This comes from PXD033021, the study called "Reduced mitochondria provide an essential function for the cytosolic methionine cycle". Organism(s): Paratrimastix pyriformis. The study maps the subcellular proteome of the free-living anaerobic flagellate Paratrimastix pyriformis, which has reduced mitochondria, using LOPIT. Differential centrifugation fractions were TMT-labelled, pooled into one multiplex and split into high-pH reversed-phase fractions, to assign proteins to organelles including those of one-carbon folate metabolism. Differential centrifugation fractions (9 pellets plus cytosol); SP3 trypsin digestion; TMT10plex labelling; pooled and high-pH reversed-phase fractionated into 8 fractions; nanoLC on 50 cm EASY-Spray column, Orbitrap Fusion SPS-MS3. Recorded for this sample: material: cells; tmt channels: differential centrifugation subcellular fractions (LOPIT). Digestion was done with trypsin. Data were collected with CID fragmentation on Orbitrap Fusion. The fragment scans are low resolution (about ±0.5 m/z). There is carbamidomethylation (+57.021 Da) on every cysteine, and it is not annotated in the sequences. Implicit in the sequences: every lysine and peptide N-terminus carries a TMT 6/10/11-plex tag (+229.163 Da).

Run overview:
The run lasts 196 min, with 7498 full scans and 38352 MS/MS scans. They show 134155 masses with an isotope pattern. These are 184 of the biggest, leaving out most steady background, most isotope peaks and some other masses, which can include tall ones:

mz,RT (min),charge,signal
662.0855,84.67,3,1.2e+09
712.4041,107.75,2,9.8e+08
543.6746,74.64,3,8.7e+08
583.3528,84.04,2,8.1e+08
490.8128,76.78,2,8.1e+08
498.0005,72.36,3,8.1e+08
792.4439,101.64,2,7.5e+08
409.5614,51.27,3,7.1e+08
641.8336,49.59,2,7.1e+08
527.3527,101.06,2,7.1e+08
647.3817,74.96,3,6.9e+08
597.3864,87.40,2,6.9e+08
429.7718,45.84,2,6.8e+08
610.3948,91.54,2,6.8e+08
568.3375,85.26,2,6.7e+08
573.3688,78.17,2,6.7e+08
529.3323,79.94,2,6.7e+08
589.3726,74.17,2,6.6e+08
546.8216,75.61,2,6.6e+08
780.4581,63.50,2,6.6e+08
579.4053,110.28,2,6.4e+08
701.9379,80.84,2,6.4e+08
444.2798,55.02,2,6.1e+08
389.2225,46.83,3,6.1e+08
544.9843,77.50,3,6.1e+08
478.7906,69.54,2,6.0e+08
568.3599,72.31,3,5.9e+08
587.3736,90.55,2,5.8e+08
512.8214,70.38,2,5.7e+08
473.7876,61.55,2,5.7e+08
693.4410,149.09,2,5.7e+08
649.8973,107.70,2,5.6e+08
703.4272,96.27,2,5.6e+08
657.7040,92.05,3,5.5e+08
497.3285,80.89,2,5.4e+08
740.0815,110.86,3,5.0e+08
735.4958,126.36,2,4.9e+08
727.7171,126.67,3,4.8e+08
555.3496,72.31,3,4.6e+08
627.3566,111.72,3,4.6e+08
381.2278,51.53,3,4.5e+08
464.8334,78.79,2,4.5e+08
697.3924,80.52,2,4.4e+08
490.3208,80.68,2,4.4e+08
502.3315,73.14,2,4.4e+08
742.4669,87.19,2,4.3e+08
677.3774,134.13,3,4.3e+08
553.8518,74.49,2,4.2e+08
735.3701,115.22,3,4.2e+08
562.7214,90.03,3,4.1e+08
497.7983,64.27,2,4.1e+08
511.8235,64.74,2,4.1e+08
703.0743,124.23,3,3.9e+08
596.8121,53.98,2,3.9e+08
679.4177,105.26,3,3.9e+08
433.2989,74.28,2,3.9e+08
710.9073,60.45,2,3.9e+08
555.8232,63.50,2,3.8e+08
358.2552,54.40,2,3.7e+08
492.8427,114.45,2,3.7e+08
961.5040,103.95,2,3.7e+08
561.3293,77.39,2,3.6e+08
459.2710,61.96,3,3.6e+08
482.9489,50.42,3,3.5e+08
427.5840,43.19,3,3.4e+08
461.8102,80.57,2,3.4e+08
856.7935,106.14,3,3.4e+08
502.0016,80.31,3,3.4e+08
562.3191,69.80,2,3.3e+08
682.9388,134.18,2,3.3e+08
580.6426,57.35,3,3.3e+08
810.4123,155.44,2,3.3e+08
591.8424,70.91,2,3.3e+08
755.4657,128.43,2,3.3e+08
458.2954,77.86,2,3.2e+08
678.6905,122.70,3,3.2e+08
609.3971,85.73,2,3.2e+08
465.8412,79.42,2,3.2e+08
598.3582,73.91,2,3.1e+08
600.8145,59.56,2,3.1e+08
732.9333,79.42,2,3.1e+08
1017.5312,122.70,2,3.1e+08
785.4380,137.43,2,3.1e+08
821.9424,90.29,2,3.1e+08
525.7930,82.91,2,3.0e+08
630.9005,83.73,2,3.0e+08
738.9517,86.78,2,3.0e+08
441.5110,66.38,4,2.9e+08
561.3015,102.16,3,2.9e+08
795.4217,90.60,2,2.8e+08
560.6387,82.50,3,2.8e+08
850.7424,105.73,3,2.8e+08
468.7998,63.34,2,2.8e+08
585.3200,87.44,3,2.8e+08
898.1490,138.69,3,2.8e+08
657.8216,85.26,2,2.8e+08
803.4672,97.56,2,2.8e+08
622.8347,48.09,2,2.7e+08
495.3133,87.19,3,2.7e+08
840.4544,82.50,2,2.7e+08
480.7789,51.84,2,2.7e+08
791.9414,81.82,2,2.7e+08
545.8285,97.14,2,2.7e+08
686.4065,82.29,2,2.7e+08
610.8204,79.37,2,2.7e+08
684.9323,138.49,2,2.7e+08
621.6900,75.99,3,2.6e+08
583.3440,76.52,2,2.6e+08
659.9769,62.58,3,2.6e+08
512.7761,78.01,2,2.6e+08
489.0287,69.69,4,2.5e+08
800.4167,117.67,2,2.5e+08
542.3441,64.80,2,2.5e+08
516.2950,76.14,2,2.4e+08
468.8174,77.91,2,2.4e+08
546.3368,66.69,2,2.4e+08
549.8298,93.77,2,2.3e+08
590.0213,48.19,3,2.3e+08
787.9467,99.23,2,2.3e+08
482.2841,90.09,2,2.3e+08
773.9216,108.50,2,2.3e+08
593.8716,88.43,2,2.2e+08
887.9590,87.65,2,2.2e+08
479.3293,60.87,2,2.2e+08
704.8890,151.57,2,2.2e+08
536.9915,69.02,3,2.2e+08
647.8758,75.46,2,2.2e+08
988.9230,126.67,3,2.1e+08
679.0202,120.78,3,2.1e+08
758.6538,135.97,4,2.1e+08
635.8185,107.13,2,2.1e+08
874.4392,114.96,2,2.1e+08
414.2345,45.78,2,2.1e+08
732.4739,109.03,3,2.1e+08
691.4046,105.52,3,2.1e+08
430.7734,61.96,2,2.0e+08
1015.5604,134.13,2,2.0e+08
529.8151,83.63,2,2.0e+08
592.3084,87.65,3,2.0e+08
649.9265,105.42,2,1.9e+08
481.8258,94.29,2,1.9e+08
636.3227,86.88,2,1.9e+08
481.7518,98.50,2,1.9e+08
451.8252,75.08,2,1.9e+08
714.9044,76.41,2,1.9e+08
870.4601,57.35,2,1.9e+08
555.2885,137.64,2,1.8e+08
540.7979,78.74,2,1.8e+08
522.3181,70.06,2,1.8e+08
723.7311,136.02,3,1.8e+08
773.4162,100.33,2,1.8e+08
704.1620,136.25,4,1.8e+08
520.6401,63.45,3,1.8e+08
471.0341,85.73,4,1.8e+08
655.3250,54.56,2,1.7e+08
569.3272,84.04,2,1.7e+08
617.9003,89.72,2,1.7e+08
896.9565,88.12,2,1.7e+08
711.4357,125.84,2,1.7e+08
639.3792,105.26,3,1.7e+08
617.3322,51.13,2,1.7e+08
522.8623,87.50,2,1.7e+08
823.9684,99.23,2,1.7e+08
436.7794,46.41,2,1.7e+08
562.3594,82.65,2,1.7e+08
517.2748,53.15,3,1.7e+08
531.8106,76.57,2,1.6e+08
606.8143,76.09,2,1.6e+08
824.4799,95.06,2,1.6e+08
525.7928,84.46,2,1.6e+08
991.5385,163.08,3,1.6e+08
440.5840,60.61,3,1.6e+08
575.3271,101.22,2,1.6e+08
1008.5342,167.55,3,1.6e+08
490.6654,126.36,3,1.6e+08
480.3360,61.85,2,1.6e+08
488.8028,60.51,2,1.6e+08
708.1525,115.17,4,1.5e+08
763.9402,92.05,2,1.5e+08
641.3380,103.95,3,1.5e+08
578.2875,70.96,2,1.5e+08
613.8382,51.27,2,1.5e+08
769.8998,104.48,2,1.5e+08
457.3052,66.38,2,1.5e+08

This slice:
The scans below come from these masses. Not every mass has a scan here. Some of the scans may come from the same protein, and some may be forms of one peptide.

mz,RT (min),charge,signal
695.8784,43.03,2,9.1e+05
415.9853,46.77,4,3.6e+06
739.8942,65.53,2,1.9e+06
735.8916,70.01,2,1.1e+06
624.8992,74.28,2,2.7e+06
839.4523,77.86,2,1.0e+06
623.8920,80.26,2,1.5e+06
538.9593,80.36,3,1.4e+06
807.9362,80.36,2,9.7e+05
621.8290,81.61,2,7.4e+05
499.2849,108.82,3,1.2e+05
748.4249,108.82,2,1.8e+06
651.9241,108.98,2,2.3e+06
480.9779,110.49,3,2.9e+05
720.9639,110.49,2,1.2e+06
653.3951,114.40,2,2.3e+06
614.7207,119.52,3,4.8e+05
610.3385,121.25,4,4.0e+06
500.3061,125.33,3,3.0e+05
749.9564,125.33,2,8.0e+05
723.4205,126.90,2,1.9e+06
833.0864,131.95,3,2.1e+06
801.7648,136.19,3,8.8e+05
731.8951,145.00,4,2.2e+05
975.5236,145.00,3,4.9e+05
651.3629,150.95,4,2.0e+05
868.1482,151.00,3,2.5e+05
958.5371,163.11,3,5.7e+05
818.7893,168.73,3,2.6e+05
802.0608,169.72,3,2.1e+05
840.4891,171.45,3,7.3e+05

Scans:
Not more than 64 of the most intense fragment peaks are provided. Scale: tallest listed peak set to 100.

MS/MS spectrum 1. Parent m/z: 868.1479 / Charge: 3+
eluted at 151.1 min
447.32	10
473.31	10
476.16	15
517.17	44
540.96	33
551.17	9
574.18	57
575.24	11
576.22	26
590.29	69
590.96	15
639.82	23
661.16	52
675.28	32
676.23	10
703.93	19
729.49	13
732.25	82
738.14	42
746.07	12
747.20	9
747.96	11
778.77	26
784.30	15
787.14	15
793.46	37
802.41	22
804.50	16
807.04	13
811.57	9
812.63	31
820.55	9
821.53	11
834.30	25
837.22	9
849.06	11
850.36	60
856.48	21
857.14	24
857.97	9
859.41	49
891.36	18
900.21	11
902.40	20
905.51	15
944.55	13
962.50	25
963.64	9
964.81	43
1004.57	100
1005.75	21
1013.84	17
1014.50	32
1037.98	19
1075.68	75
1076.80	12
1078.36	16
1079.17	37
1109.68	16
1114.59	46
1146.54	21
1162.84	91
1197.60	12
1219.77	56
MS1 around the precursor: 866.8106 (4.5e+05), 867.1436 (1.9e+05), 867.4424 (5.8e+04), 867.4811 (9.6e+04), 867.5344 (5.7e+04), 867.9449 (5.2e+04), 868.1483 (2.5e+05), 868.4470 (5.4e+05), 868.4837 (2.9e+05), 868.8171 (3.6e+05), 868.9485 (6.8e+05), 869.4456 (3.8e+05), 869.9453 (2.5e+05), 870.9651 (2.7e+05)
Fragment assignments: 447.32 [y2+]; 576.22 [y3+]; 675.28 [y4+]; 804.50 [y5+]; 905.51 [y6+]; 962.50 [y7+]; 1109.68 [y8+]; 551.17 [b3+]; 540.96 [b8++]; 590.29 [b9++]; 639.82 [b10++]; 900.21 [b15++]; 964.81 [b16++]; 1014.50 [b17++]; 1078.36 [b18++]; 676.23 [y4+ isotope]; 963.64 [y7+ isotope]
Best hit: AHIPDFVAVVQSFGTEVEAK (99%)
Protein: DNA double-strand break repair Rad50 ATPase (PAPYR_5885, A0ABQ8UKV2)

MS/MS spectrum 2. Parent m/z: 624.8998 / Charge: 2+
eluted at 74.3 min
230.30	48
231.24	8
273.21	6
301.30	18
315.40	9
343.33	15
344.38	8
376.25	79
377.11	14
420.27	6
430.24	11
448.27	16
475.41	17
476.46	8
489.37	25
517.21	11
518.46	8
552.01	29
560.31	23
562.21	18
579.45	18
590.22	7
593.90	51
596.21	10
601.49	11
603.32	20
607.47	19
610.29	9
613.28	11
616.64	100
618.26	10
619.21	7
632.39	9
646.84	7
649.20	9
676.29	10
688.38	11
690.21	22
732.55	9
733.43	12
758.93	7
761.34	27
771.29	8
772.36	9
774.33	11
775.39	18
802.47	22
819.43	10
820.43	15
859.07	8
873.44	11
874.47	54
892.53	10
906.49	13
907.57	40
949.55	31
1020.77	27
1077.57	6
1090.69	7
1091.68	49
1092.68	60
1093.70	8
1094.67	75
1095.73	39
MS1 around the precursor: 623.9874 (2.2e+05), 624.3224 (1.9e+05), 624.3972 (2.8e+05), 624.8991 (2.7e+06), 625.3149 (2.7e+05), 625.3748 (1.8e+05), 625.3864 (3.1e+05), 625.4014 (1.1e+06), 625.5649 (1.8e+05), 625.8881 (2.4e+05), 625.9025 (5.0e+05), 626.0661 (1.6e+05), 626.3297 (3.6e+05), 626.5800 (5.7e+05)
Fragment assignments: 376.25 [y1+]; 475.41 [y2+]; 732.55 [y5+]; 819.43 [y6+]; 906.49 [y7+]; 343.33 [b1+]; 430.24 [b2+]; 517.21 [b3+]; 618.26 [b4+]; 774.33 [b6+]; 873.44 [b7+]; 802.47 [y6-NH3+]; 315.40 [a1+]; 489.37 [a3+]; 377.11 [y1+ isotope]
Best hit: LSSTGVVK (80%)
Protein: DNA double-strand break repair Rad50 ATPase (PAPYR_5885, A0ABQ8UKV2), if the peptide is right

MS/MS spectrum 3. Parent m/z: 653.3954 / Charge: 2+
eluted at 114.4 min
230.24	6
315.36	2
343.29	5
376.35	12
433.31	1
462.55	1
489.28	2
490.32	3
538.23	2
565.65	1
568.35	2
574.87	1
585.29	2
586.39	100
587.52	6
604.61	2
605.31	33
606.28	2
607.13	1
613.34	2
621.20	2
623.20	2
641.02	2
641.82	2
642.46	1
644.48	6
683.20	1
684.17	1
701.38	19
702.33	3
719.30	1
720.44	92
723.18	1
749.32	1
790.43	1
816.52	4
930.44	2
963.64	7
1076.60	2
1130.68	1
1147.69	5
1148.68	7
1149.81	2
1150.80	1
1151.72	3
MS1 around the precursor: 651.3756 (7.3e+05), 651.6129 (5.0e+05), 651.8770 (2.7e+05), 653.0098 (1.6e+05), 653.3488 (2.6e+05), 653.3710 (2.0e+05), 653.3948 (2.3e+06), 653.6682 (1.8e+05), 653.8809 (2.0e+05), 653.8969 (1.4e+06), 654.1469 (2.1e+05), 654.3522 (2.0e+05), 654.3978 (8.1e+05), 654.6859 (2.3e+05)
Fragment assignments: 376.35 [y1+]; 586.39 [y3+]; 701.38 [y4+]; 816.52 [y5+]; 963.64 [y6+]; 343.29 [b1+]; 490.32 [b2+]; 605.31 [b3+]; 720.44 [b4+]; 315.36 [a1+]; 644.48 [p-H2O++]; 606.28 [b3+ isotope]
Best hit: LFDDPLK (99%)
Protein: DNA double-strand break repair Rad50 ATPase (PAPYR_5885, A0ABQ8UKV2)

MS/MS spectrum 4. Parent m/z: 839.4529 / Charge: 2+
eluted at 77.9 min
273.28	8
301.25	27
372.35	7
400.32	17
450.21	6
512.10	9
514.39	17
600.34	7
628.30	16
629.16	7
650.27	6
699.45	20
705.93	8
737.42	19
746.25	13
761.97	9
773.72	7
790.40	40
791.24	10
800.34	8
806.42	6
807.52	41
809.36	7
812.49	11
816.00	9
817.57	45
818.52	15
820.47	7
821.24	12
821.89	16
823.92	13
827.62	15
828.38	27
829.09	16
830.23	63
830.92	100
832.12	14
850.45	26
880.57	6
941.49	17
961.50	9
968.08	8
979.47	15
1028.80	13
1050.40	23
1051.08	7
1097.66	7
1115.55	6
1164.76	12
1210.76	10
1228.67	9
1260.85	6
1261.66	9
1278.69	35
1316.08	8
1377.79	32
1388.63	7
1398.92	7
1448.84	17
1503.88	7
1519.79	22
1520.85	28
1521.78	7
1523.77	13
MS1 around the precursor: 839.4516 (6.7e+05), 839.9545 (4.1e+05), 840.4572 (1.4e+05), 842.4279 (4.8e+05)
Fragment assignments: 450.21 [y4+]; 650.27 [y6+]; 737.42 [y7+]; 850.45 [y8+]; 979.47 [y9+]; 1050.40 [y10+]; 1164.76 [y11+]; 1278.69 [y12+]; 1377.79 [y13+]; 301.25 [b1+]; 400.32 [b2+]; 514.39 [b3+]; 628.30 [b4+]; 699.45 [b5+]; 828.38 [b6+]; 941.49 [b7+]; 1028.80 [b8+]; 1115.55 [b9+]; 1228.67 [b10+]; 1503.88 [b13+]; 961.50 [y9-H2O+]; 1260.85 [y12-H2O+]; 1261.66 [y12-NH3+]; 1097.66 [b9-H2O+]; 1210.76 [b10-H2O+]; 1398.92 [b12-H2O+]; 273.28 [a1+]; 372.35 [a2+]; 600.34 [a4+]; 800.34 [a6+]; 830.92 [p-H2O++]; 629.16 [b4+ isotope]
Best hit: AVNNAELSSLSTSR (99%)
Protein: DNA double-strand break repair Rad50 ATPase (PAPYR_5885, A0ABQ8UKV2)

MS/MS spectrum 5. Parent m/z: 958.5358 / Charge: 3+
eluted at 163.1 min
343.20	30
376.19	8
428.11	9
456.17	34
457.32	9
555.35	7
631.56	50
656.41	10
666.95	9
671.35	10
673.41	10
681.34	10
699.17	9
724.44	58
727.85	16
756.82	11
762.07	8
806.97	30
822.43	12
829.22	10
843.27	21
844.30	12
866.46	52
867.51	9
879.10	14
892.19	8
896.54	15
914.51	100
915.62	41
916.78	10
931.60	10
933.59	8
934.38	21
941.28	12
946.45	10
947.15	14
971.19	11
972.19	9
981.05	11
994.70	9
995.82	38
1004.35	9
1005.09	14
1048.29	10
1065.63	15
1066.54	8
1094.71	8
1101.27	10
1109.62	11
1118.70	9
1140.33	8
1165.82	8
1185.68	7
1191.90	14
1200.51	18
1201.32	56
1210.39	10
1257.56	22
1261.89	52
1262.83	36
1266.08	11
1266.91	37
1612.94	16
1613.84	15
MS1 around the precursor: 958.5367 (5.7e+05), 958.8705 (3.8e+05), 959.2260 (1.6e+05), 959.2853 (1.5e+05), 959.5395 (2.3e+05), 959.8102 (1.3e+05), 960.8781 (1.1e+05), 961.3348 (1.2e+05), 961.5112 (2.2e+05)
Fragment assignments: 343.20 [y3+]; 456.17 [y4+]; 555.35 [y5+]; 656.41 [y6+]; 866.46 [y8+]; 994.70 [y9+]; 1065.63 [y10+]; 1261.89 [y12+]; 631.56 [y12++]; 1101.27 [y23++]; 673.41 [b3+]; 843.27 [b5+]; 914.51 [b6+]; 756.82 [b13++]; 1612.94 [b14+]; 806.97 [b14++]; 1109.62 [b20++]; 1266.08 [b23++]; 995.82 [b18-H2O++]; 457.32 [y4+ isotope]; 844.30 [b5+ isotope]; 867.51 [y8+ isotope]; 915.62 [b6+ isotope]; 1066.54 [y10+ isotope]; 1262.83 [y12+ isotope]; 1613.84 [b14+ isotope]
Best hit: AWWGLAPGASDLGTPVAQPLTVLPAR (99%)
Protein: DNA double-strand break repair Rad50 ATPase (PAPYR_5885, A0ABQ8UKV2)

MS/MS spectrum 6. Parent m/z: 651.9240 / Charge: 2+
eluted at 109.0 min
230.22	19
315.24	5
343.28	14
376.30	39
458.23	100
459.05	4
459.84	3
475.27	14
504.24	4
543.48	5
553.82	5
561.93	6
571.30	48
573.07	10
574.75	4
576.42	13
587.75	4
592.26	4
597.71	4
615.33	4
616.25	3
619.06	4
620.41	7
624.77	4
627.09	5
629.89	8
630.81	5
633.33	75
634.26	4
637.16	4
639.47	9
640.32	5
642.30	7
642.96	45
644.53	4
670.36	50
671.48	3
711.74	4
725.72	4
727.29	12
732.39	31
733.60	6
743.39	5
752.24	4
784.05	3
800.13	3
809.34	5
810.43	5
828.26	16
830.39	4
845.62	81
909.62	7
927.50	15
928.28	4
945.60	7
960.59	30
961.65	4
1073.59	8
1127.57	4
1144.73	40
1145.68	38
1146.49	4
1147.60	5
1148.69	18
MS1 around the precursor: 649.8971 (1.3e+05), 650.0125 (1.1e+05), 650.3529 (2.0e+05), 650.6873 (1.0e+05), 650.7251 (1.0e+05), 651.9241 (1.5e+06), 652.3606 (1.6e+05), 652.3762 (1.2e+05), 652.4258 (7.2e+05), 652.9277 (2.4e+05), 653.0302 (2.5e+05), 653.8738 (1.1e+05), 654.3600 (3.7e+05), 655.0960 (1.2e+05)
Fragment assignments: 376.30 [y1+]; 475.27 [y2+]; 576.42 [y3+]; 633.33 [y4+]; 732.39 [y5+]; 845.62 [y6+]; 960.59 [y7+]; 343.28 [b1+]; 458.23 [b2+]; 571.30 [b3+]; 670.36 [b4+]; 727.29 [b5+]; 927.50 [b7+]; 615.33 [y4-H2O+]; 909.62 [b7-H2O+]; 315.24 [a1+]; 642.96 [p-H2O++]; 459.05 [b2+ isotope]; 634.26 [y4+ isotope]; 671.48 [b4+ isotope]; 961.65 [y7+ isotope]
Best hit: LDLVGTVK (99%)
Protein: DNA double-strand break repair Rad50 ATPase (PAPYR_5885, A0ABQ8UKV2)

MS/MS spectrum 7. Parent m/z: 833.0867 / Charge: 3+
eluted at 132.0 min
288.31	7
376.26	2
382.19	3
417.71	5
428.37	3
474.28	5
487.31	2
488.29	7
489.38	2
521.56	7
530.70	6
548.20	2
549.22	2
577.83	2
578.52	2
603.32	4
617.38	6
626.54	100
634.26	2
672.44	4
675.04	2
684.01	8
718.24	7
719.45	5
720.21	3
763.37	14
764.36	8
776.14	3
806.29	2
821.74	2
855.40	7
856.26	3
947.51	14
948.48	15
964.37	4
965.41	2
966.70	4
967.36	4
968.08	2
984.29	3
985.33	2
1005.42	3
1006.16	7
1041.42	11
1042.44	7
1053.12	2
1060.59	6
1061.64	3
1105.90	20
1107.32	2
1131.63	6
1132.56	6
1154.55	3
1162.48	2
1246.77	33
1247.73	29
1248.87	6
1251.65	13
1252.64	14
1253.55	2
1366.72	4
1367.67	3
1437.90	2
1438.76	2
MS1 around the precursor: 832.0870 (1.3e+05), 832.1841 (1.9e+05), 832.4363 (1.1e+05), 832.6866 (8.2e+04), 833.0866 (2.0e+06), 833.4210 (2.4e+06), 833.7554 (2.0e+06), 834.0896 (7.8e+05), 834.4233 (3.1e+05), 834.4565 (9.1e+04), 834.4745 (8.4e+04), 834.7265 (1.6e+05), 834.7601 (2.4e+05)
Fragment assignments: 288.31 [y2+]; 488.29 [y4+]; 603.32 [y5+]; 718.24 [y6+]; 855.40 [y7+]; 428.37 [y7++]; 1041.42 [y9+]; 1154.55 [y10+]; 577.83 [y10++]; 1251.65 [y11+]; 626.54 [y11++]; 1366.72 [y12+]; 684.01 [y12++]; 487.31 [b2+]; 634.26 [b3+]; 763.37 [b4+]; 947.51 [b6+]; 1060.59 [b7+]; 1131.63 [b8+]; 1246.77 [b9+]; 672.44 [b10++]; 1105.90 [b18++]; 489.38 [y4+ isotope]; 764.36 [b4+ isotope]; 856.26 [y7+ isotope]; 1042.44 [y9+ isotope]; 1061.64 [b7+ isotope]; 1132.56 [b8+ isotope]; 1247.73 [b9+ isotope]; 1367.67 [y12+ isotope]
Best hit: EQFEALLADPLGEHDDAELR (99%)
Protein: DNA double-strand break repair Rad50 ATPase (PAPYR_5885, A0ABQ8UKV2)

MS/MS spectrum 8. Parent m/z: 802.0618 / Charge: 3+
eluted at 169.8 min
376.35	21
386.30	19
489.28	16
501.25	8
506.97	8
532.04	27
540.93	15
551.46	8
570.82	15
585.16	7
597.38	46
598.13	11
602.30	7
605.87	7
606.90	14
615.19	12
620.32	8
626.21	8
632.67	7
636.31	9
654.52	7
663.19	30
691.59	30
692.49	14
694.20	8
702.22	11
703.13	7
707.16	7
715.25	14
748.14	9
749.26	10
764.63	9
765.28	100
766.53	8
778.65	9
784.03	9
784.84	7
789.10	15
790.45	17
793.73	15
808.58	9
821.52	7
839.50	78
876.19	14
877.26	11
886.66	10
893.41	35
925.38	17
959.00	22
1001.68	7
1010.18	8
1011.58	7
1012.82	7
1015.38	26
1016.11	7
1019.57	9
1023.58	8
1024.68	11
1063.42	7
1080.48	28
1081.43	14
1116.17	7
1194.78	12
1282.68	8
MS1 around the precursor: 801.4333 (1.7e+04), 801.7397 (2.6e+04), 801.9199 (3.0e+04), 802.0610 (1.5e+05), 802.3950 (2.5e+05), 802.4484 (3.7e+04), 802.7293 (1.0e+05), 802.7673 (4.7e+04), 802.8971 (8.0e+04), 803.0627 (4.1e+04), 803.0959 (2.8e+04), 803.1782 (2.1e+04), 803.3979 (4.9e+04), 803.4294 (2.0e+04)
Fragment assignments: 386.30 [y3+]; 501.25 [y4+]; 615.19 [y5+]; 702.22 [y6+]; 789.10 [y7+]; 876.19 [y8+]; 1023.58 [y9+]; 540.93 [y10++]; 597.38 [y11++]; 748.14 [y14++]; 1011.58 [b7+]; 663.19 [b10++]; 691.59 [b11++]; 765.28 [b12++]; 808.58 [b13++]; 1010.18 [b17++]; 1063.42 [y10-NH3+]; 1080.48 [y10+ or b8-H2O+]
Best hit: DMASYLTSILGFSSSNDPNR (99%)
Protein: DNA double-strand break repair Rad50 ATPase (PAPYR_5885, A0ABQ8UKV2)

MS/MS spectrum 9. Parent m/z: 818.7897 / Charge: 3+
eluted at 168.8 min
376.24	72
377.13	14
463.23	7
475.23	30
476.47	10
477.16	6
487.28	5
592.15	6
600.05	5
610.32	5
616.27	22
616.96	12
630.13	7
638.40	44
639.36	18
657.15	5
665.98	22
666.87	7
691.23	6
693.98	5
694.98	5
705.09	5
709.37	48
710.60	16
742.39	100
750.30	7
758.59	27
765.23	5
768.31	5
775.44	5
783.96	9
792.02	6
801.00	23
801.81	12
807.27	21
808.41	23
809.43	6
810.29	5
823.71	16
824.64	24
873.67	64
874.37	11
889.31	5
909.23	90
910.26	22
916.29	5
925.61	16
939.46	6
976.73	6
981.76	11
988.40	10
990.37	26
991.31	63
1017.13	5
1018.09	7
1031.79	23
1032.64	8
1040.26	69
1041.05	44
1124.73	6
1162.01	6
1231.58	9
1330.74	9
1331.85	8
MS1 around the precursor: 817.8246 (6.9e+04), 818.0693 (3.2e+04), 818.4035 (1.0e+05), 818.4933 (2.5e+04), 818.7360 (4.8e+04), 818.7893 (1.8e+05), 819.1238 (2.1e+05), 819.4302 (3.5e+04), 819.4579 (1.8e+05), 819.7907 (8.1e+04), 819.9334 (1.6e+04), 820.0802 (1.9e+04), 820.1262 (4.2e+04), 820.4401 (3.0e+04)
Fragment assignments: 376.24 [y1+]; 475.23 [y2+]; 638.40 [y3+]; 709.37 [y4+]; 808.41 [y5+]; 939.46 [y6+]; 1124.73 [y8+]; 889.31 [b6+]; 1231.58 [b9+]; 616.27 [b9++]; 1330.74 [b10+]; 665.98 [b10++]; 758.59 [b12++]; 823.71 [b13++]; 873.67 [b14++]; 909.23 [b15++]; 1040.26 [b17++]; 377.13 [y1+ isotope]; 639.36 [y3+ isotope]; 809.43 [y5+ isotope]; 1331.85 [b10+ isotope]
Best hit: VQTSIMDNLVGQMVAYVK (99%)
Protein: DNA double-strand break repair Rad50 ATPase (PAPYR_5885, A0ABQ8UKV2)

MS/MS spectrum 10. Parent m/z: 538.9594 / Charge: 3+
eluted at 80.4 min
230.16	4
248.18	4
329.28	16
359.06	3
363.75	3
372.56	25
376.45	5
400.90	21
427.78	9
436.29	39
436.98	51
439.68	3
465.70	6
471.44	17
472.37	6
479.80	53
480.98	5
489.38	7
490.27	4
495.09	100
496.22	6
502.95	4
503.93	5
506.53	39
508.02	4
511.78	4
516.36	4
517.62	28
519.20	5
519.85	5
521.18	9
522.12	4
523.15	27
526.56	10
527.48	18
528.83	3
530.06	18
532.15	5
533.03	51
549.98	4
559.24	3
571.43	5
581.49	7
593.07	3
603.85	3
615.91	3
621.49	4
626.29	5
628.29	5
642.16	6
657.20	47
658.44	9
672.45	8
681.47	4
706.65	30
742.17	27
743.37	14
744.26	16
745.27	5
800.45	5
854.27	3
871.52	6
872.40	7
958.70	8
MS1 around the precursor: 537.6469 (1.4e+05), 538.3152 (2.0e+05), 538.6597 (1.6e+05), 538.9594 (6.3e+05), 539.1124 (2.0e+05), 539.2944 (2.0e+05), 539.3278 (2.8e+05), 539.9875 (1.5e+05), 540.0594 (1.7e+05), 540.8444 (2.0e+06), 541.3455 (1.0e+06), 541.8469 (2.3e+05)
Fragment assignments: 657.20 [y5+]; 329.28 [y5++]; 744.26 [y6+]; 372.56 [y6++]; 872.40 [y8+]; 436.98 [y8++]; 559.24 [b3+]; 672.45 [b4+]; 800.45 [b6+]; 400.90 [b6++]; 871.52 [b7+]; 436.29 [b7++]; 479.80 [b8++]; 533.03 [p-H2O+++]; 745.27 [y6+ isotope]
Best hit: LSELAGASPEQQR (99%)
Protein: DNA double-strand break repair Rad50 ATPase (PAPYR_5885, A0ABQ8UKV2)

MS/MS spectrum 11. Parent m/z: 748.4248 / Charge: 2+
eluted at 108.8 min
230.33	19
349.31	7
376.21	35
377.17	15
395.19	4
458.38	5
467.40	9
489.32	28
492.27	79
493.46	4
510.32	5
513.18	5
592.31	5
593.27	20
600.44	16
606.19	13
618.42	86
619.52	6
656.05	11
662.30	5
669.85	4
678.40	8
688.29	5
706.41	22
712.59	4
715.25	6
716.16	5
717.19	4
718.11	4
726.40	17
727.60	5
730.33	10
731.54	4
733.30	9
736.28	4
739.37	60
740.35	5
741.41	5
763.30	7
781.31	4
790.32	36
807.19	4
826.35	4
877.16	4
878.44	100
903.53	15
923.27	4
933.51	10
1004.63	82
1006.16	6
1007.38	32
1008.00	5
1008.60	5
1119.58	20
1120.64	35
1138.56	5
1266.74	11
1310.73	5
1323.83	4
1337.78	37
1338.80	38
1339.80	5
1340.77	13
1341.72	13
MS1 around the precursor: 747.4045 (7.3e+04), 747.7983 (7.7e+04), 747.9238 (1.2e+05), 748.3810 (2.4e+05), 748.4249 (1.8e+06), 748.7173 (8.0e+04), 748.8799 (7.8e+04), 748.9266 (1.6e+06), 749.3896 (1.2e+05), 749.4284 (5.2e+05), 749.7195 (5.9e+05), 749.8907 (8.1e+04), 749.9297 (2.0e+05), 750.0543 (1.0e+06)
Fragment assignments: 376.21 [y1+]; 489.32 [y2+]; 618.42 [y3+]; 733.30 [y4+]; 790.32 [y5+]; 903.53 [y6+]; 1004.63 [y7+]; 1119.58 [y8+]; 492.27 [b2+]; 593.27 [b3+]; 706.41 [b4+]; 763.30 [b5+]; 878.44 [b6+]; 1007.38 [b7+]; 1120.64 [b8+]; 600.44 [y3-H2O+]; 688.29 [b4-H2O+]; 349.31 [a1+]; 678.40 [a4+]; 739.37 [p-H2O++]; 493.46 [b2+ isotope]; 619.52 [y3+ isotope]
Best hit: FDTLGDEIK (99%)
Protein: DNA double-strand break repair Rad50 ATPase (PAPYR_5885, A0ABQ8UKV2)

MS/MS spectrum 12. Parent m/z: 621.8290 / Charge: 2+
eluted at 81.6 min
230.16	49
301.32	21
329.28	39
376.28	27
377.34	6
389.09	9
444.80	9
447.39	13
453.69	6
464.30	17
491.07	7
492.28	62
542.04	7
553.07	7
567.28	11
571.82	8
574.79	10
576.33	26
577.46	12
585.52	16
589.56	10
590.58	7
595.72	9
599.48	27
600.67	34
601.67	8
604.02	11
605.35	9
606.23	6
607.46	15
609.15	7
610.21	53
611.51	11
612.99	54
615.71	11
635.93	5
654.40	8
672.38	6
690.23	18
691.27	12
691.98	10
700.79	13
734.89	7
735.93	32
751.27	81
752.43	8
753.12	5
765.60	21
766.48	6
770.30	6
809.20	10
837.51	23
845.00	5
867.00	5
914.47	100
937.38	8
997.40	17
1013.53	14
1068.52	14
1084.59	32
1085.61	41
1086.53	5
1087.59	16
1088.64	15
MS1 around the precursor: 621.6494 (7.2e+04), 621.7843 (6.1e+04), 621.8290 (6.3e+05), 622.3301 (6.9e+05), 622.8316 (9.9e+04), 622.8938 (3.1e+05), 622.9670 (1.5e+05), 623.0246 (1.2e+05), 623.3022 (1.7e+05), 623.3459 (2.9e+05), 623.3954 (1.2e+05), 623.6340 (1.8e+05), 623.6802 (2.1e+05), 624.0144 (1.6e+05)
Fragment assignments: 553.07 [y4+]; 654.40 [y5+]; 751.27 [y6+]; 376.28 [y6++]; 914.47 [y7+]; 329.28 [b1+]; 492.28 [b2+]; 589.56 [b3+]; 690.23 [b4+]; 837.51 [b5+]; 997.40 [b6+]; 1068.52 [b7+]; 389.09 [y3-NH3+]; 672.38 [b4-H2O+]; 301.32 [a1+]; 464.30 [a2+]; 612.99 [p-H2O++]; 752.43 [y6+ isotope]
Best hit: VYPTFCAR (95%)
Protein: DNA double-strand break repair Rad50 ATPase (PAPYR_5885, A0ABQ8UKV2)

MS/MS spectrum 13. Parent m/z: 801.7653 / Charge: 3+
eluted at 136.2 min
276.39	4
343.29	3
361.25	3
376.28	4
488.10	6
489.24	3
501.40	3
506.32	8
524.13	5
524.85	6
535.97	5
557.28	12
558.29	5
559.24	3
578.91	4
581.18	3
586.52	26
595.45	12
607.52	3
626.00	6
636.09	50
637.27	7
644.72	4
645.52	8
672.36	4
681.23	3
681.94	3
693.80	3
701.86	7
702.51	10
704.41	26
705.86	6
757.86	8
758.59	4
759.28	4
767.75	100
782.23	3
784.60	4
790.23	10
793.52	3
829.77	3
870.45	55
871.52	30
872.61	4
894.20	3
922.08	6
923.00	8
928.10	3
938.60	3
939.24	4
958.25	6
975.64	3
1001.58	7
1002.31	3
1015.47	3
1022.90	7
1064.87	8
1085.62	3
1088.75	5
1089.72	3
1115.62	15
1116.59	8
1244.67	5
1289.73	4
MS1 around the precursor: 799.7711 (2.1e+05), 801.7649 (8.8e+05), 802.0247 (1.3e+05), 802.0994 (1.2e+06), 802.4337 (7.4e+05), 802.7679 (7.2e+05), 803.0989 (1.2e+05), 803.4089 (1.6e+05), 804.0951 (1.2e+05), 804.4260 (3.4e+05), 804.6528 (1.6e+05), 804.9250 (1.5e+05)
Fragment assignments: 557.28 [y5+]; 672.36 [y6+]; 870.45 [y8+]; 1001.58 [y9+]; 1115.62 [y10+]; 506.32 [b2+]; 702.51 [b4+]; 975.64 [b7+]; 1088.75 [b8+]; 595.45 [b9++]; 767.75 [b12++]; 1064.87 [b18++]; 636.09 [b10-H2O++]; 871.52 [y8+ isotope]; 1089.72 [b8+ isotope]; 1116.59 [y10+ isotope]
Best hit: YIPVGDTLTVNMPTDPAITR (99%)
Protein: DNA double-strand break repair Rad50 ATPase (PAPYR_5885, A0ABQ8UKV2)

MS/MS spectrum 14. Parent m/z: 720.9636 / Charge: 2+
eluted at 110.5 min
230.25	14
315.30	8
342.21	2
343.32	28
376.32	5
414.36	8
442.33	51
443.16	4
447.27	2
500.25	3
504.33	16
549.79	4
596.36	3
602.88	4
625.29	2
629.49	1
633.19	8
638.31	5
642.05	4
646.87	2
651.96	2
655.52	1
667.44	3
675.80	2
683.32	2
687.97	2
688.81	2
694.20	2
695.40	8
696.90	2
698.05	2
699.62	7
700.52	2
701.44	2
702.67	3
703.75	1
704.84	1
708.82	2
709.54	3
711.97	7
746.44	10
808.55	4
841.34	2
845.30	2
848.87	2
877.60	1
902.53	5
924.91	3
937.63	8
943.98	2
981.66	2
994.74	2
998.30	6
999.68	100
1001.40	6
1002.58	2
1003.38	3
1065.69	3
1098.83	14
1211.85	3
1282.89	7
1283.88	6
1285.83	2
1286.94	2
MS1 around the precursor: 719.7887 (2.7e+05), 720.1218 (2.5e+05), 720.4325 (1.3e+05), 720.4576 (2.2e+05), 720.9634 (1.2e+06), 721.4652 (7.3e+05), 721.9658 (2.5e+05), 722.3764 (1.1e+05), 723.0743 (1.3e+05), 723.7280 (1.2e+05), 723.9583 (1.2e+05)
Fragment assignments: 376.32 [y1+]; 447.27 [y2+]; 504.33 [y3+]; 746.44 [y5+]; 902.53 [y7+]; 999.68 [y8+]; 500.25 [y8++]; 1098.83 [y9+]; 549.79 [y9++]; 343.32 [b1+]; 442.33 [b2+]; 596.36 [b4+]; 695.40 [b5+]; 808.55 [b6+]; 937.63 [b7+]; 1065.69 [b9+]; 981.66 [y8-H2O+]; 315.30 [a1+]; 414.36 [a2+]; 667.44 [a5+]; 711.97 [p-H2O++]; 443.16 [b2+ isotope]
Best hit: LVPGVLEGAK (99%)
Protein: DNA double-strand break repair Rad50 ATPase (PAPYR_5885, A0ABQ8UKV2)

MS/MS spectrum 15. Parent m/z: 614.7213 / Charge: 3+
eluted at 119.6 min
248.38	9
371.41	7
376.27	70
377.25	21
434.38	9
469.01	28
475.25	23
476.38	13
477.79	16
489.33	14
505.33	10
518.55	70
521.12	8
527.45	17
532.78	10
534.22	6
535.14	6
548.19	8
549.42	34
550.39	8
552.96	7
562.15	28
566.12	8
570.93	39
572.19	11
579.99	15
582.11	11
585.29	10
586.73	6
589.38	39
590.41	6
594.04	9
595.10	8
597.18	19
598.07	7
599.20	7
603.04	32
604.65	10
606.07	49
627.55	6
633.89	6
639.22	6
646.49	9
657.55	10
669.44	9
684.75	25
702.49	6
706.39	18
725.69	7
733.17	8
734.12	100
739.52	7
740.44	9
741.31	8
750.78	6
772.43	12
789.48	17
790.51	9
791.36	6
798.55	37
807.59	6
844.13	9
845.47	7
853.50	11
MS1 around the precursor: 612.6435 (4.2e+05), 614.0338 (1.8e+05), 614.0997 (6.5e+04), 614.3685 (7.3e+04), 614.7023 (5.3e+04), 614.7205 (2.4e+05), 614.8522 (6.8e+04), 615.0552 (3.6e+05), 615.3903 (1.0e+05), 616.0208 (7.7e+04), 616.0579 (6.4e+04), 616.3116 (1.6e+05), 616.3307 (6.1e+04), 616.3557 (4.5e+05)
Fragment assignments: 376.27 [y1+]; 475.25 [y2+]; 589.38 [y3+]; 702.49 [y4+]; 789.48 [y5+]; 750.78 [y12++]; 739.52 [b5+]; 434.38 [b6++]; 477.79 [b7++]; 527.45 [b8++]; 570.93 [b9++]; 627.55 [b10++]; 684.75 [b11++]; 734.12 [b12++]; 772.43 [y5-NH3+]; 469.01 [b7-H2O++]; 518.55 [b8-H2O++]; 377.25 [y1+ isotope]; 590.41 [y3+ isotope]; 790.51 [y5+ isotope]
Best hit: IVPTVQSVSLNVK (90%)
Protein: DNA double-strand break repair Rad50 ATPase (PAPYR_5885, A0ABQ8UKV2)

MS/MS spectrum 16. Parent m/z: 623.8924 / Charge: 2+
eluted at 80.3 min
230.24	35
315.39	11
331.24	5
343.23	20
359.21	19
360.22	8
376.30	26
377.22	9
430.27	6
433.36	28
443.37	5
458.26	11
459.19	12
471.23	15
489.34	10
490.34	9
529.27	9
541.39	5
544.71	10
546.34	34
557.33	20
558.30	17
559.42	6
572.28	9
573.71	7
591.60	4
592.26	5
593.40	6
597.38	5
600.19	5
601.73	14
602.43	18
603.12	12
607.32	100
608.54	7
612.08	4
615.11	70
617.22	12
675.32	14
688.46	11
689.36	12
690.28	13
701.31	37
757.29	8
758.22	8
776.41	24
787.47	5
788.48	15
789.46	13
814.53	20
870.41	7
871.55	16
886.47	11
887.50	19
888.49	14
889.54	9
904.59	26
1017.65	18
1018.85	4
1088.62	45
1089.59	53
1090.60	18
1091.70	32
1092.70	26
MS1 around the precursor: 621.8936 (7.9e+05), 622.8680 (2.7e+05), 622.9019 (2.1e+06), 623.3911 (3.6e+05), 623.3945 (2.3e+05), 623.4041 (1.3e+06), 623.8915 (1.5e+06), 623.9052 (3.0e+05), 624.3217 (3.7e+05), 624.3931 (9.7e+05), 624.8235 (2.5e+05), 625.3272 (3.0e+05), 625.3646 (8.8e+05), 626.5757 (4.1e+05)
Fragment assignments: 376.30 [y1+]; 433.36 [y2+]; 546.34 [y3+]; 675.32 [y4+]; 776.41 [y5+]; 904.59 [y6+]; 343.23 [b1+]; 471.23 [b2+]; 572.28 [b3+]; 701.31 [b4+]; 814.53 [b5+]; 871.55 [b6+]; 359.21 [y1-NH3+]; 529.27 [y3-NH3+]; 886.47 [y6-H2O+]; 887.50 [y6-NH3+]; 315.39 [a1+]; 443.37 [a2+]; 615.11 [p-H2O++]; 377.22 [y1+ isotope]
Best hit: LQTELGK (99%)
Protein: DNA double-strand break repair Rad50 ATPase (PAPYR_5885, A0ABQ8UKV2)

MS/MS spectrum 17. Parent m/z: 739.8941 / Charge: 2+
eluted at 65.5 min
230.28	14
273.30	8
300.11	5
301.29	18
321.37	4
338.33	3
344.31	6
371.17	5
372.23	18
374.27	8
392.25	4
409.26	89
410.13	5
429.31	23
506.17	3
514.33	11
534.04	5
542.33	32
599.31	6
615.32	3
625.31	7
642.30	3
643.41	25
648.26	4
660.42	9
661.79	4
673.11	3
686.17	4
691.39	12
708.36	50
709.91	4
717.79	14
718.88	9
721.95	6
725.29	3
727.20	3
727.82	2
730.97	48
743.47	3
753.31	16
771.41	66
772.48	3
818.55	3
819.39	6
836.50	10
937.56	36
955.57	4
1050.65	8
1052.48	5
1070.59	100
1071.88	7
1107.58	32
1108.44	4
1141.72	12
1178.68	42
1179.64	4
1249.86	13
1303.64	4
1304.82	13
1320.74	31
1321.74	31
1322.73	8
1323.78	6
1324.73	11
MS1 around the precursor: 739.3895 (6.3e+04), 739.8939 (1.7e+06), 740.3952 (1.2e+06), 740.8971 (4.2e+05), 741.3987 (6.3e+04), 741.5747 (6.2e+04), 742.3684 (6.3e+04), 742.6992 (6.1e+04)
Fragment assignments: 338.33 [y2+]; 409.26 [y3+]; 708.36 [y6+]; 836.50 [y7+]; 937.56 [y8+]; 1050.65 [y9+]; 1107.58 [y10+]; 1178.68 [y11+]; 301.29 [b1+]; 372.23 [b2+]; 429.31 [b3+]; 542.33 [b4+]; 643.41 [b5+]; 771.41 [b6+]; 955.57 [b8+]; 1070.59 [b9+]; 1141.72 [b10+]; 1304.82 [b11+]; 392.25 [y3-NH3+]; 506.17 [y4-H2O+]; 691.39 [y6-NH3+]; 818.55 [y7-H2O+]; 819.39 [y7-NH3+]; 625.31 [b5-H2O+]; 753.31 [b6-H2O+]; 1052.48 [b9-H2O+]; 273.30 [a1+]; 344.31 [a2+]; 514.33 [a4+]; 615.32 [a5+]; 743.47 [a6+]; 730.97 [p-H2O++]; 410.13 [y3+ isotope]; 772.48 [b6+ isotope]; 1108.44 [y10+ isotope]; 1179.64 [y11+ isotope]
Best hit: AAGLTQPSDAYR (99%)
Protein: DNA double-strand break repair Rad50 ATPase (PAPYR_5885, A0ABQ8UKV2)

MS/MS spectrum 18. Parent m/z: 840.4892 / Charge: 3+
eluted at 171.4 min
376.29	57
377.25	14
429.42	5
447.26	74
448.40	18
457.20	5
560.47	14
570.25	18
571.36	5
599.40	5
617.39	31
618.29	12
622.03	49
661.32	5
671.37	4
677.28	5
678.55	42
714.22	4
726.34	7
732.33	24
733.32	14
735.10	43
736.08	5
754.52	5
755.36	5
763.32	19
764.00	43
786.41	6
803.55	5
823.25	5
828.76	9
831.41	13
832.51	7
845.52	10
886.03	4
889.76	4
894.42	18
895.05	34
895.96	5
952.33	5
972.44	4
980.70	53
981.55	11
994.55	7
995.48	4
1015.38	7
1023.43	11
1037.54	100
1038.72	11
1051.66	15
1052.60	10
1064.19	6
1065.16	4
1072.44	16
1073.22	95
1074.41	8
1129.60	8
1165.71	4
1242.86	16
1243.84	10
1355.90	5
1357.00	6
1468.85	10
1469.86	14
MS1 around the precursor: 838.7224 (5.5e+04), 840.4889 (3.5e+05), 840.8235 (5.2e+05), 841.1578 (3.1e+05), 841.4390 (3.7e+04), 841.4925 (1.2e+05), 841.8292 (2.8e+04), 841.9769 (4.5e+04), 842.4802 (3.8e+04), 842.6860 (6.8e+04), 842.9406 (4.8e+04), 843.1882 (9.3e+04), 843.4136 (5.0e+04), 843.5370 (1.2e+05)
Fragment assignments: 376.29 [y1+]; 447.26 [y2+]; 560.47 [y3+]; 617.39 [y4+]; 732.33 [y5+]; 831.41 [y6+]; 994.55 [y7+]; 1051.66 [y8+]; 803.55 [y13++]; 457.20 [b2+]; 570.25 [b3+]; 671.37 [b4+]; 786.41 [b5+]; 1015.38 [b7+]; 1129.60 [b8+]; 1242.86 [b9+]; 622.03 [b9++]; 1355.90 [b10+]; 678.55 [b10++]; 1468.85 [b11+]; 735.10 [b11++]; 763.32 [b12++]; 894.42 [b14++]; 980.70 [b16++]; 1037.54 [b17++]; 1072.44 [b18++]; 599.40 [y4-H2O+]; 754.52 [b12-H2O++]; 377.25 [y1+ isotope]; 448.40 [y2+ isotope]; 571.36 [b3+ isotope]; 618.29 [y4+ isotope]; 733.32 [y5+ isotope]; 832.51 [y6+ isotope]; 995.48 [y7+ isotope]; 1052.60 [y8+ isotope]; 1243.84 [b9+ isotope]
Best hit: NLITDQTNILLGYVDGLAK (99%)
Protein: DNA double-strand break repair Rad50 ATPase (PAPYR_5885, A0ABQ8UKV2)

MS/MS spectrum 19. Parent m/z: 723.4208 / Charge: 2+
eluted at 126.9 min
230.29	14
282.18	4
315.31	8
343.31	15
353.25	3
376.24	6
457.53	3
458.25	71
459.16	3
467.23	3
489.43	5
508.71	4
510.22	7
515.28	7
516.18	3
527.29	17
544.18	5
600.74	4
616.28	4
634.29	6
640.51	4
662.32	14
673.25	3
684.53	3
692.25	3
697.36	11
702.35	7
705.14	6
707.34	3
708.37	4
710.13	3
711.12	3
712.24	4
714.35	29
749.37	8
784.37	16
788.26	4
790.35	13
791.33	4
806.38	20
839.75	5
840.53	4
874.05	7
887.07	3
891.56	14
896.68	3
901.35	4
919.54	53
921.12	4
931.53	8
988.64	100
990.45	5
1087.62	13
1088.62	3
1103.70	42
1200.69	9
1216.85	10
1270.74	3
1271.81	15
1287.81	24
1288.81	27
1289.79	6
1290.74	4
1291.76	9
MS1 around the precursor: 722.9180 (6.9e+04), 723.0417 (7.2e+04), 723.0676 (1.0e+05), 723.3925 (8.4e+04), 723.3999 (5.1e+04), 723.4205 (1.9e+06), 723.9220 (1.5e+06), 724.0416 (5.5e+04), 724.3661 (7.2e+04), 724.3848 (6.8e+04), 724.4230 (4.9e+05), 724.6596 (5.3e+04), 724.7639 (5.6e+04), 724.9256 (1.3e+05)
Fragment assignments: 527.29 [y5+]; 640.51 [y6+]; 697.36 [y7+]; 784.37 [y8+]; 931.53 [y9+]; 988.64 [y10+]; 1103.70 [y11+]; 343.31 [b1+]; 458.25 [b2+]; 515.28 [b3+]; 662.32 [b4+]; 749.37 [b5+]; 806.38 [b6+]; 919.54 [b7+]; 1087.62 [b9+]; 1200.69 [b10+]; 1271.81 [b11+]; 510.22 [y5-NH3+]; 315.31 [a1+]; 634.29 [a4+]; 891.56 [a7+]; 714.35 [p-H2O++]; 459.16 [b2+ isotope]; 516.18 [b3+ isotope]; 1088.62 [b9+ isotope]
Best hit: LDGFSGLPALAR (99%)
Protein: DNA double-strand break repair Rad50 ATPase (PAPYR_5885, A0ABQ8UKV2)

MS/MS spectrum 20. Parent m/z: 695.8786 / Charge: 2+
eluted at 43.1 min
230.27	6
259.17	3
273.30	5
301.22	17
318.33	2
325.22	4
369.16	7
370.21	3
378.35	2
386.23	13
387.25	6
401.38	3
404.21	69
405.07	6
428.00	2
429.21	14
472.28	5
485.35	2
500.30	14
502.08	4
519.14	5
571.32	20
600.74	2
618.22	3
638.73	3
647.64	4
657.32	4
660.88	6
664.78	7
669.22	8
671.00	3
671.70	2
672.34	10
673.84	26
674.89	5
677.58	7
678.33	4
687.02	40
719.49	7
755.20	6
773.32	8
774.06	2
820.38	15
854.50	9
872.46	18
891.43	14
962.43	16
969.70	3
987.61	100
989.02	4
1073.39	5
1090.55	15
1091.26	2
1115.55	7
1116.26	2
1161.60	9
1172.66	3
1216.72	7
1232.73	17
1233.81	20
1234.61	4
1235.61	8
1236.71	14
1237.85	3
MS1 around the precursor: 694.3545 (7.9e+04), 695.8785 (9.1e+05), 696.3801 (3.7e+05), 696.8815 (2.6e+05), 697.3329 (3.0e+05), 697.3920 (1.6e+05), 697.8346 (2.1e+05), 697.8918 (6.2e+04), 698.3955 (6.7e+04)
Fragment assignments: 404.21 [y3+]; 519.14 [y4+]; 618.22 [y5+]; 719.49 [y6+]; 820.38 [y7+]; 891.43 [y8+]; 962.43 [y9+]; 1090.55 [y10+]; 301.22 [b1+]; 429.21 [b2+]; 500.30 [b3+]; 571.32 [b4+]; 672.34 [b5+]; 773.32 [b6+]; 872.46 [b7+]; 987.61 [b8+]; 1115.55 [b9+]; 1216.72 [b10+]; 259.17 [y2-NH3+]; 386.23 [y3-H2O+]; 854.50 [b7-H2O+]; 273.30 [a1+]; 401.38 [a2+]; 472.28 [a3+]; 687.02 [p-H2O++]; 405.07 [y3+ isotope]
Best hit: AQAATTVDQTR (99%)
Protein: DNA double-strand break repair Rad50 ATPase (PAPYR_5885, A0ABQ8UKV2)

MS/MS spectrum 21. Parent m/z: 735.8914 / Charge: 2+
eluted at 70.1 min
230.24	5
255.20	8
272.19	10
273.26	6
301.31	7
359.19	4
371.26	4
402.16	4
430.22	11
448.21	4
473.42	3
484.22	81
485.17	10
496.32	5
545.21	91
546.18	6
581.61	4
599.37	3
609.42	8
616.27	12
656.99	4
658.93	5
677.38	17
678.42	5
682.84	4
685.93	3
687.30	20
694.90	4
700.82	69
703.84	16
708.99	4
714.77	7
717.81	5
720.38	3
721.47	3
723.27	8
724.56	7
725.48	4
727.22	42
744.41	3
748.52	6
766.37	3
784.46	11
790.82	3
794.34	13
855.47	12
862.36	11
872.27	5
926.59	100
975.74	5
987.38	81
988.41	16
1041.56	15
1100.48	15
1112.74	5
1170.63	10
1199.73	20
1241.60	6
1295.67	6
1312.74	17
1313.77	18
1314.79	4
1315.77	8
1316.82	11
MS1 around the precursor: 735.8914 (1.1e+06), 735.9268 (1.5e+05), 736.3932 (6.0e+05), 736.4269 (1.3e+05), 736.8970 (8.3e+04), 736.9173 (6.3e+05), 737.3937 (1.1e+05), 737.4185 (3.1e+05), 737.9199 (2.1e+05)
Fragment assignments: 272.19 [y2+]; 371.26 [y3+]; 484.22 [y4+]; 599.37 [y5+]; 784.46 [y7+]; 855.47 [y8+]; 926.59 [y9+]; 1041.56 [y10+]; 1170.63 [y11+]; 301.31 [b1+]; 430.22 [b2+]; 545.21 [b3+]; 616.27 [b4+]; 687.30 [b5+]; 744.41 [b6+]; 872.27 [b7+]; 987.38 [b8+]; 1100.48 [b9+]; 1199.73 [b10+]; 255.20 [y2-NH3+]; 766.37 [y7-H2O+]; 402.16 [a2+]; 485.17 [y4+ isotope]; 546.18 [b3+ isotope]; 988.41 [b8+ isotope]
Best hit: AEDAAGQDIVPR (99%)
Protein: DNA double-strand break repair Rad50 ATPase (PAPYR_5885, A0ABQ8UKV2)

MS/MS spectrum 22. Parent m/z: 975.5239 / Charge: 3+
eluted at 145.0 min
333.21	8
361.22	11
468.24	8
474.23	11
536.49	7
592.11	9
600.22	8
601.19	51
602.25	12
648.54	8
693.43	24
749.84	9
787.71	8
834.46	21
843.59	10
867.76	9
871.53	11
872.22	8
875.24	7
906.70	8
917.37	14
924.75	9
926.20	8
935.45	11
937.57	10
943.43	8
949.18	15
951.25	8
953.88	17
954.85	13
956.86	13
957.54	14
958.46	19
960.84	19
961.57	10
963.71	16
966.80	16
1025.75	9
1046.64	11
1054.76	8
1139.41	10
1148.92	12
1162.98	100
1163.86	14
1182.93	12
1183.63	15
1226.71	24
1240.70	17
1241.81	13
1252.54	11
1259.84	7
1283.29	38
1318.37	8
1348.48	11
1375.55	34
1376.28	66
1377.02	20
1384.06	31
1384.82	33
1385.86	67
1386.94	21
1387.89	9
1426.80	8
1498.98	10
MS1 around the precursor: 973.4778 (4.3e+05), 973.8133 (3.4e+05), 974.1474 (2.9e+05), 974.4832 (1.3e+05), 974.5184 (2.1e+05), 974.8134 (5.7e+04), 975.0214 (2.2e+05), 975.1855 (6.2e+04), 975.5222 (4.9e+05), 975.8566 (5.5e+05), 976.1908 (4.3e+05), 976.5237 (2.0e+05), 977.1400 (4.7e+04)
Fragment assignments: 601.19 [y5+]; 536.49 [y7++]; 1385.86 [y10+]; 693.43 [y10++]; 1498.98 [y11+]; 749.84 [y11++]; 871.53 [y13++]; 1139.41 [y18++]; 1182.93 [y19++]; 361.22 [b1+]; 474.23 [b2+]; 648.54 [b4+]; 834.46 [b6+]; 935.45 [b7+]; 1183.63 [b9+]; 1240.70 [b10+]; 1426.80 [b11+]; 1162.98 [b17++]; 1318.37 [b20++]; 1375.55 [b21++]; 333.21 [a1+]; 602.25 [y5+ isotope]; 1241.81 [b10+ isotope]; 1386.94 [y10+ isotope]
Best hit: MLSSGETFTGWLGEQIKPLTDR (99%)
Protein: DNA double-strand break repair Rad50 ATPase (PAPYR_5885, A0ABQ8UKV2)

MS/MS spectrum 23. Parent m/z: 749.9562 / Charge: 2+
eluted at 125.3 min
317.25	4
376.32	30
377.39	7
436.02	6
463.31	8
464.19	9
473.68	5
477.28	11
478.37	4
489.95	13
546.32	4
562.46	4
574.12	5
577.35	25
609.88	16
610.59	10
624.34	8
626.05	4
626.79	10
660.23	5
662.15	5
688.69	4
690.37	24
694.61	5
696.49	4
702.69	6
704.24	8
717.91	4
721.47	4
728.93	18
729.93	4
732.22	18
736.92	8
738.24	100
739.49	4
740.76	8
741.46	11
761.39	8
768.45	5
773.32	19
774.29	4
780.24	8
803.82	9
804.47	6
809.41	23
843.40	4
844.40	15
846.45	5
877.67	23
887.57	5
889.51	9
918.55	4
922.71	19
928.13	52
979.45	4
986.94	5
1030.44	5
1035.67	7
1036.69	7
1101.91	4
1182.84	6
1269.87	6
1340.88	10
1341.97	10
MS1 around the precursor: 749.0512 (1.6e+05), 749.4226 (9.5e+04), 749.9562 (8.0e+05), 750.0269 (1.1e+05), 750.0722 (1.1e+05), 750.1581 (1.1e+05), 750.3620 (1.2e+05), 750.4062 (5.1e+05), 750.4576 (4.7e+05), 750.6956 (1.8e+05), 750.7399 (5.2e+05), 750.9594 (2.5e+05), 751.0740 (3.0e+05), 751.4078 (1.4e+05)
Fragment assignments: 376.32 [y1+]; 463.31 [y2+]; 610.59 [y3+]; 738.24 [y4+]; 809.41 [y5+]; 922.71 [y6+]; 1035.67 [y7+]; 1182.84 [y8+]; 317.25 [b1+]; 464.19 [b2+]; 577.35 [b3+]; 690.37 [b4+]; 761.39 [b5+]; 889.51 [b6+]; 1036.69 [b7+]; 721.47 [y4-NH3+]; 740.76 [p-H2O++]; 377.39 [y1+ isotope]
Best hit: SFLLAQFSK (99%)
Protein: DNA double-strand break repair Rad50 ATPase (PAPYR_5885, A0ABQ8UKV2)

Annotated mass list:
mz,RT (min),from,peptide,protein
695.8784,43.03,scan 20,AQAATTVDQTR,DNA double-strand break repair Rad50 ATPase (A0ABQ8UKV2)
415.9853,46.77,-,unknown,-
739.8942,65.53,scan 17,AAGLTQPSDAYR,DNA double-strand break repair Rad50 ATPase (A0ABQ8UKV2)
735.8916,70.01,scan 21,AEDAAGQDIVPR,DNA double-strand break repair Rad50 ATPase (A0ABQ8UKV2)
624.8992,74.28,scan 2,LSSTGVVK (uncertain),"DNA double-strand break repair Rad50 ATPase (A0ABQ8UKV2), if the peptide is right"
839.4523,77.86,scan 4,AVNNAELSSLSTSR,DNA double-strand break repair Rad50 ATPase (A0ABQ8UKV2)
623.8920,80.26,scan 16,LQTELGK,DNA double-strand break repair Rad50 ATPase (A0ABQ8UKV2)
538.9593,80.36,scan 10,LSELAGASPEQQR,DNA double-strand break repair Rad50 ATPase (A0ABQ8UKV2)
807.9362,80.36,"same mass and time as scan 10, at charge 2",LSELAGASPEQQR,DNA double-strand break repair Rad50 ATPase (A0ABQ8UKV2)
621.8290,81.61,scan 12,VYPTFCAR,DNA double-strand break repair Rad50 ATPase (A0ABQ8UKV2)
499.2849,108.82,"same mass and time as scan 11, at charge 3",FDTLGDEIK,DNA double-strand break repair Rad50 ATPase (A0ABQ8UKV2)
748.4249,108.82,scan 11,FDTLGDEIK,DNA double-strand break repair Rad50 ATPase (A0ABQ8UKV2)
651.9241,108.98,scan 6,LDLVGTVK,DNA double-strand break repair Rad50 ATPase (A0ABQ8UKV2)
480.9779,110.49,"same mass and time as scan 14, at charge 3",LVPGVLEGAK,DNA double-strand break repair Rad50 ATPase (A0ABQ8UKV2)
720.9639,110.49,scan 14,LVPGVLEGAK,DNA double-strand break repair Rad50 ATPase (A0ABQ8UKV2)
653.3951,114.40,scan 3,LFDDPLK,DNA double-strand break repair Rad50 ATPase (A0ABQ8UKV2)
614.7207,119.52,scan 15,IVPTVQSVSLNVK,DNA double-strand break repair Rad50 ATPase (A0ABQ8UKV2)
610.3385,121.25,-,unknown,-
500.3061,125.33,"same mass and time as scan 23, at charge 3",SFLLAQFSK,DNA double-strand break repair Rad50 ATPase (A0ABQ8UKV2)
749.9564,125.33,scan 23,SFLLAQFSK,DNA double-strand break repair Rad50 ATPase (A0ABQ8UKV2)
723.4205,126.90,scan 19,LDGFSGLPALAR,DNA double-strand break repair Rad50 ATPase (A0ABQ8UKV2)
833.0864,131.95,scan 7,EQFEALLADPLGEHDDAELR,DNA double-strand break repair Rad50 ATPase (A0ABQ8UKV2)
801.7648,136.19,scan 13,YIPVGDTLTVNMPTDPAITR,DNA double-strand break repair Rad50 ATPase (A0ABQ8UKV2)
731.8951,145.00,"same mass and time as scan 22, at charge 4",MLSSGETFTGWLGEQIKPLTDR,DNA double-strand break repair Rad50 ATPase (A0ABQ8UKV2)
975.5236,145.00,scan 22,MLSSGETFTGWLGEQIKPLTDR,DNA double-strand break repair Rad50 ATPase (A0ABQ8UKV2)
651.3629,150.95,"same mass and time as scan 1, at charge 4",AHIPDFVAVVQSFGTEVEAK,DNA double-strand break repair Rad50 ATPase (A0ABQ8UKV2)
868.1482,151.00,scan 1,AHIPDFVAVVQSFGTEVEAK,DNA double-strand break repair Rad50 ATPase (A0ABQ8UKV2)
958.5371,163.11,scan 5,AWWGLAPGASDLGTPVAQPLTVLPAR,DNA double-strand break repair Rad50 ATPase (A0ABQ8UKV2)
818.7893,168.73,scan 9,VQTSIMDNLVGQMVAYVK,DNA double-strand break repair Rad50 ATPase (A0ABQ8UKV2)
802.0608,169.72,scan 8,DMASYLTSILGFSSSNDPNR,DNA double-strand break repair Rad50 ATPase (A0ABQ8UKV2)
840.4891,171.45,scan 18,NLITDQTNILLGYVDGLAK,DNA double-strand break repair Rad50 ATPase (A0ABQ8UKV2)

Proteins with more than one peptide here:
- Scans 1, 3, 4, 5, 6, 7, 8, 9, 10, 11, 12, 13, 14, 15, 16, 17, 18, 19, 20, 21, 22 and 23: 22 peptides of DNA double-strand break repair Rad50 ATPase (PAPYR_5885, A0ABQ8UKV2). These scans cover residues 1729-1740, 1775-1794, 2059-2080, 2150-2160, 2381-2398, 2489-2497, 2612-2620, 3686-3692, 3839-3850, 4666-4675, 5268-5274, 5812-5824, 6139-6165, 6333-6345, 6357-6376, 6493-6512, 7472-7491, 8512-8525, 9334-9341, 9408-9433 and 10889-10900 of its 12595 residues. Scan 2 may belong here too.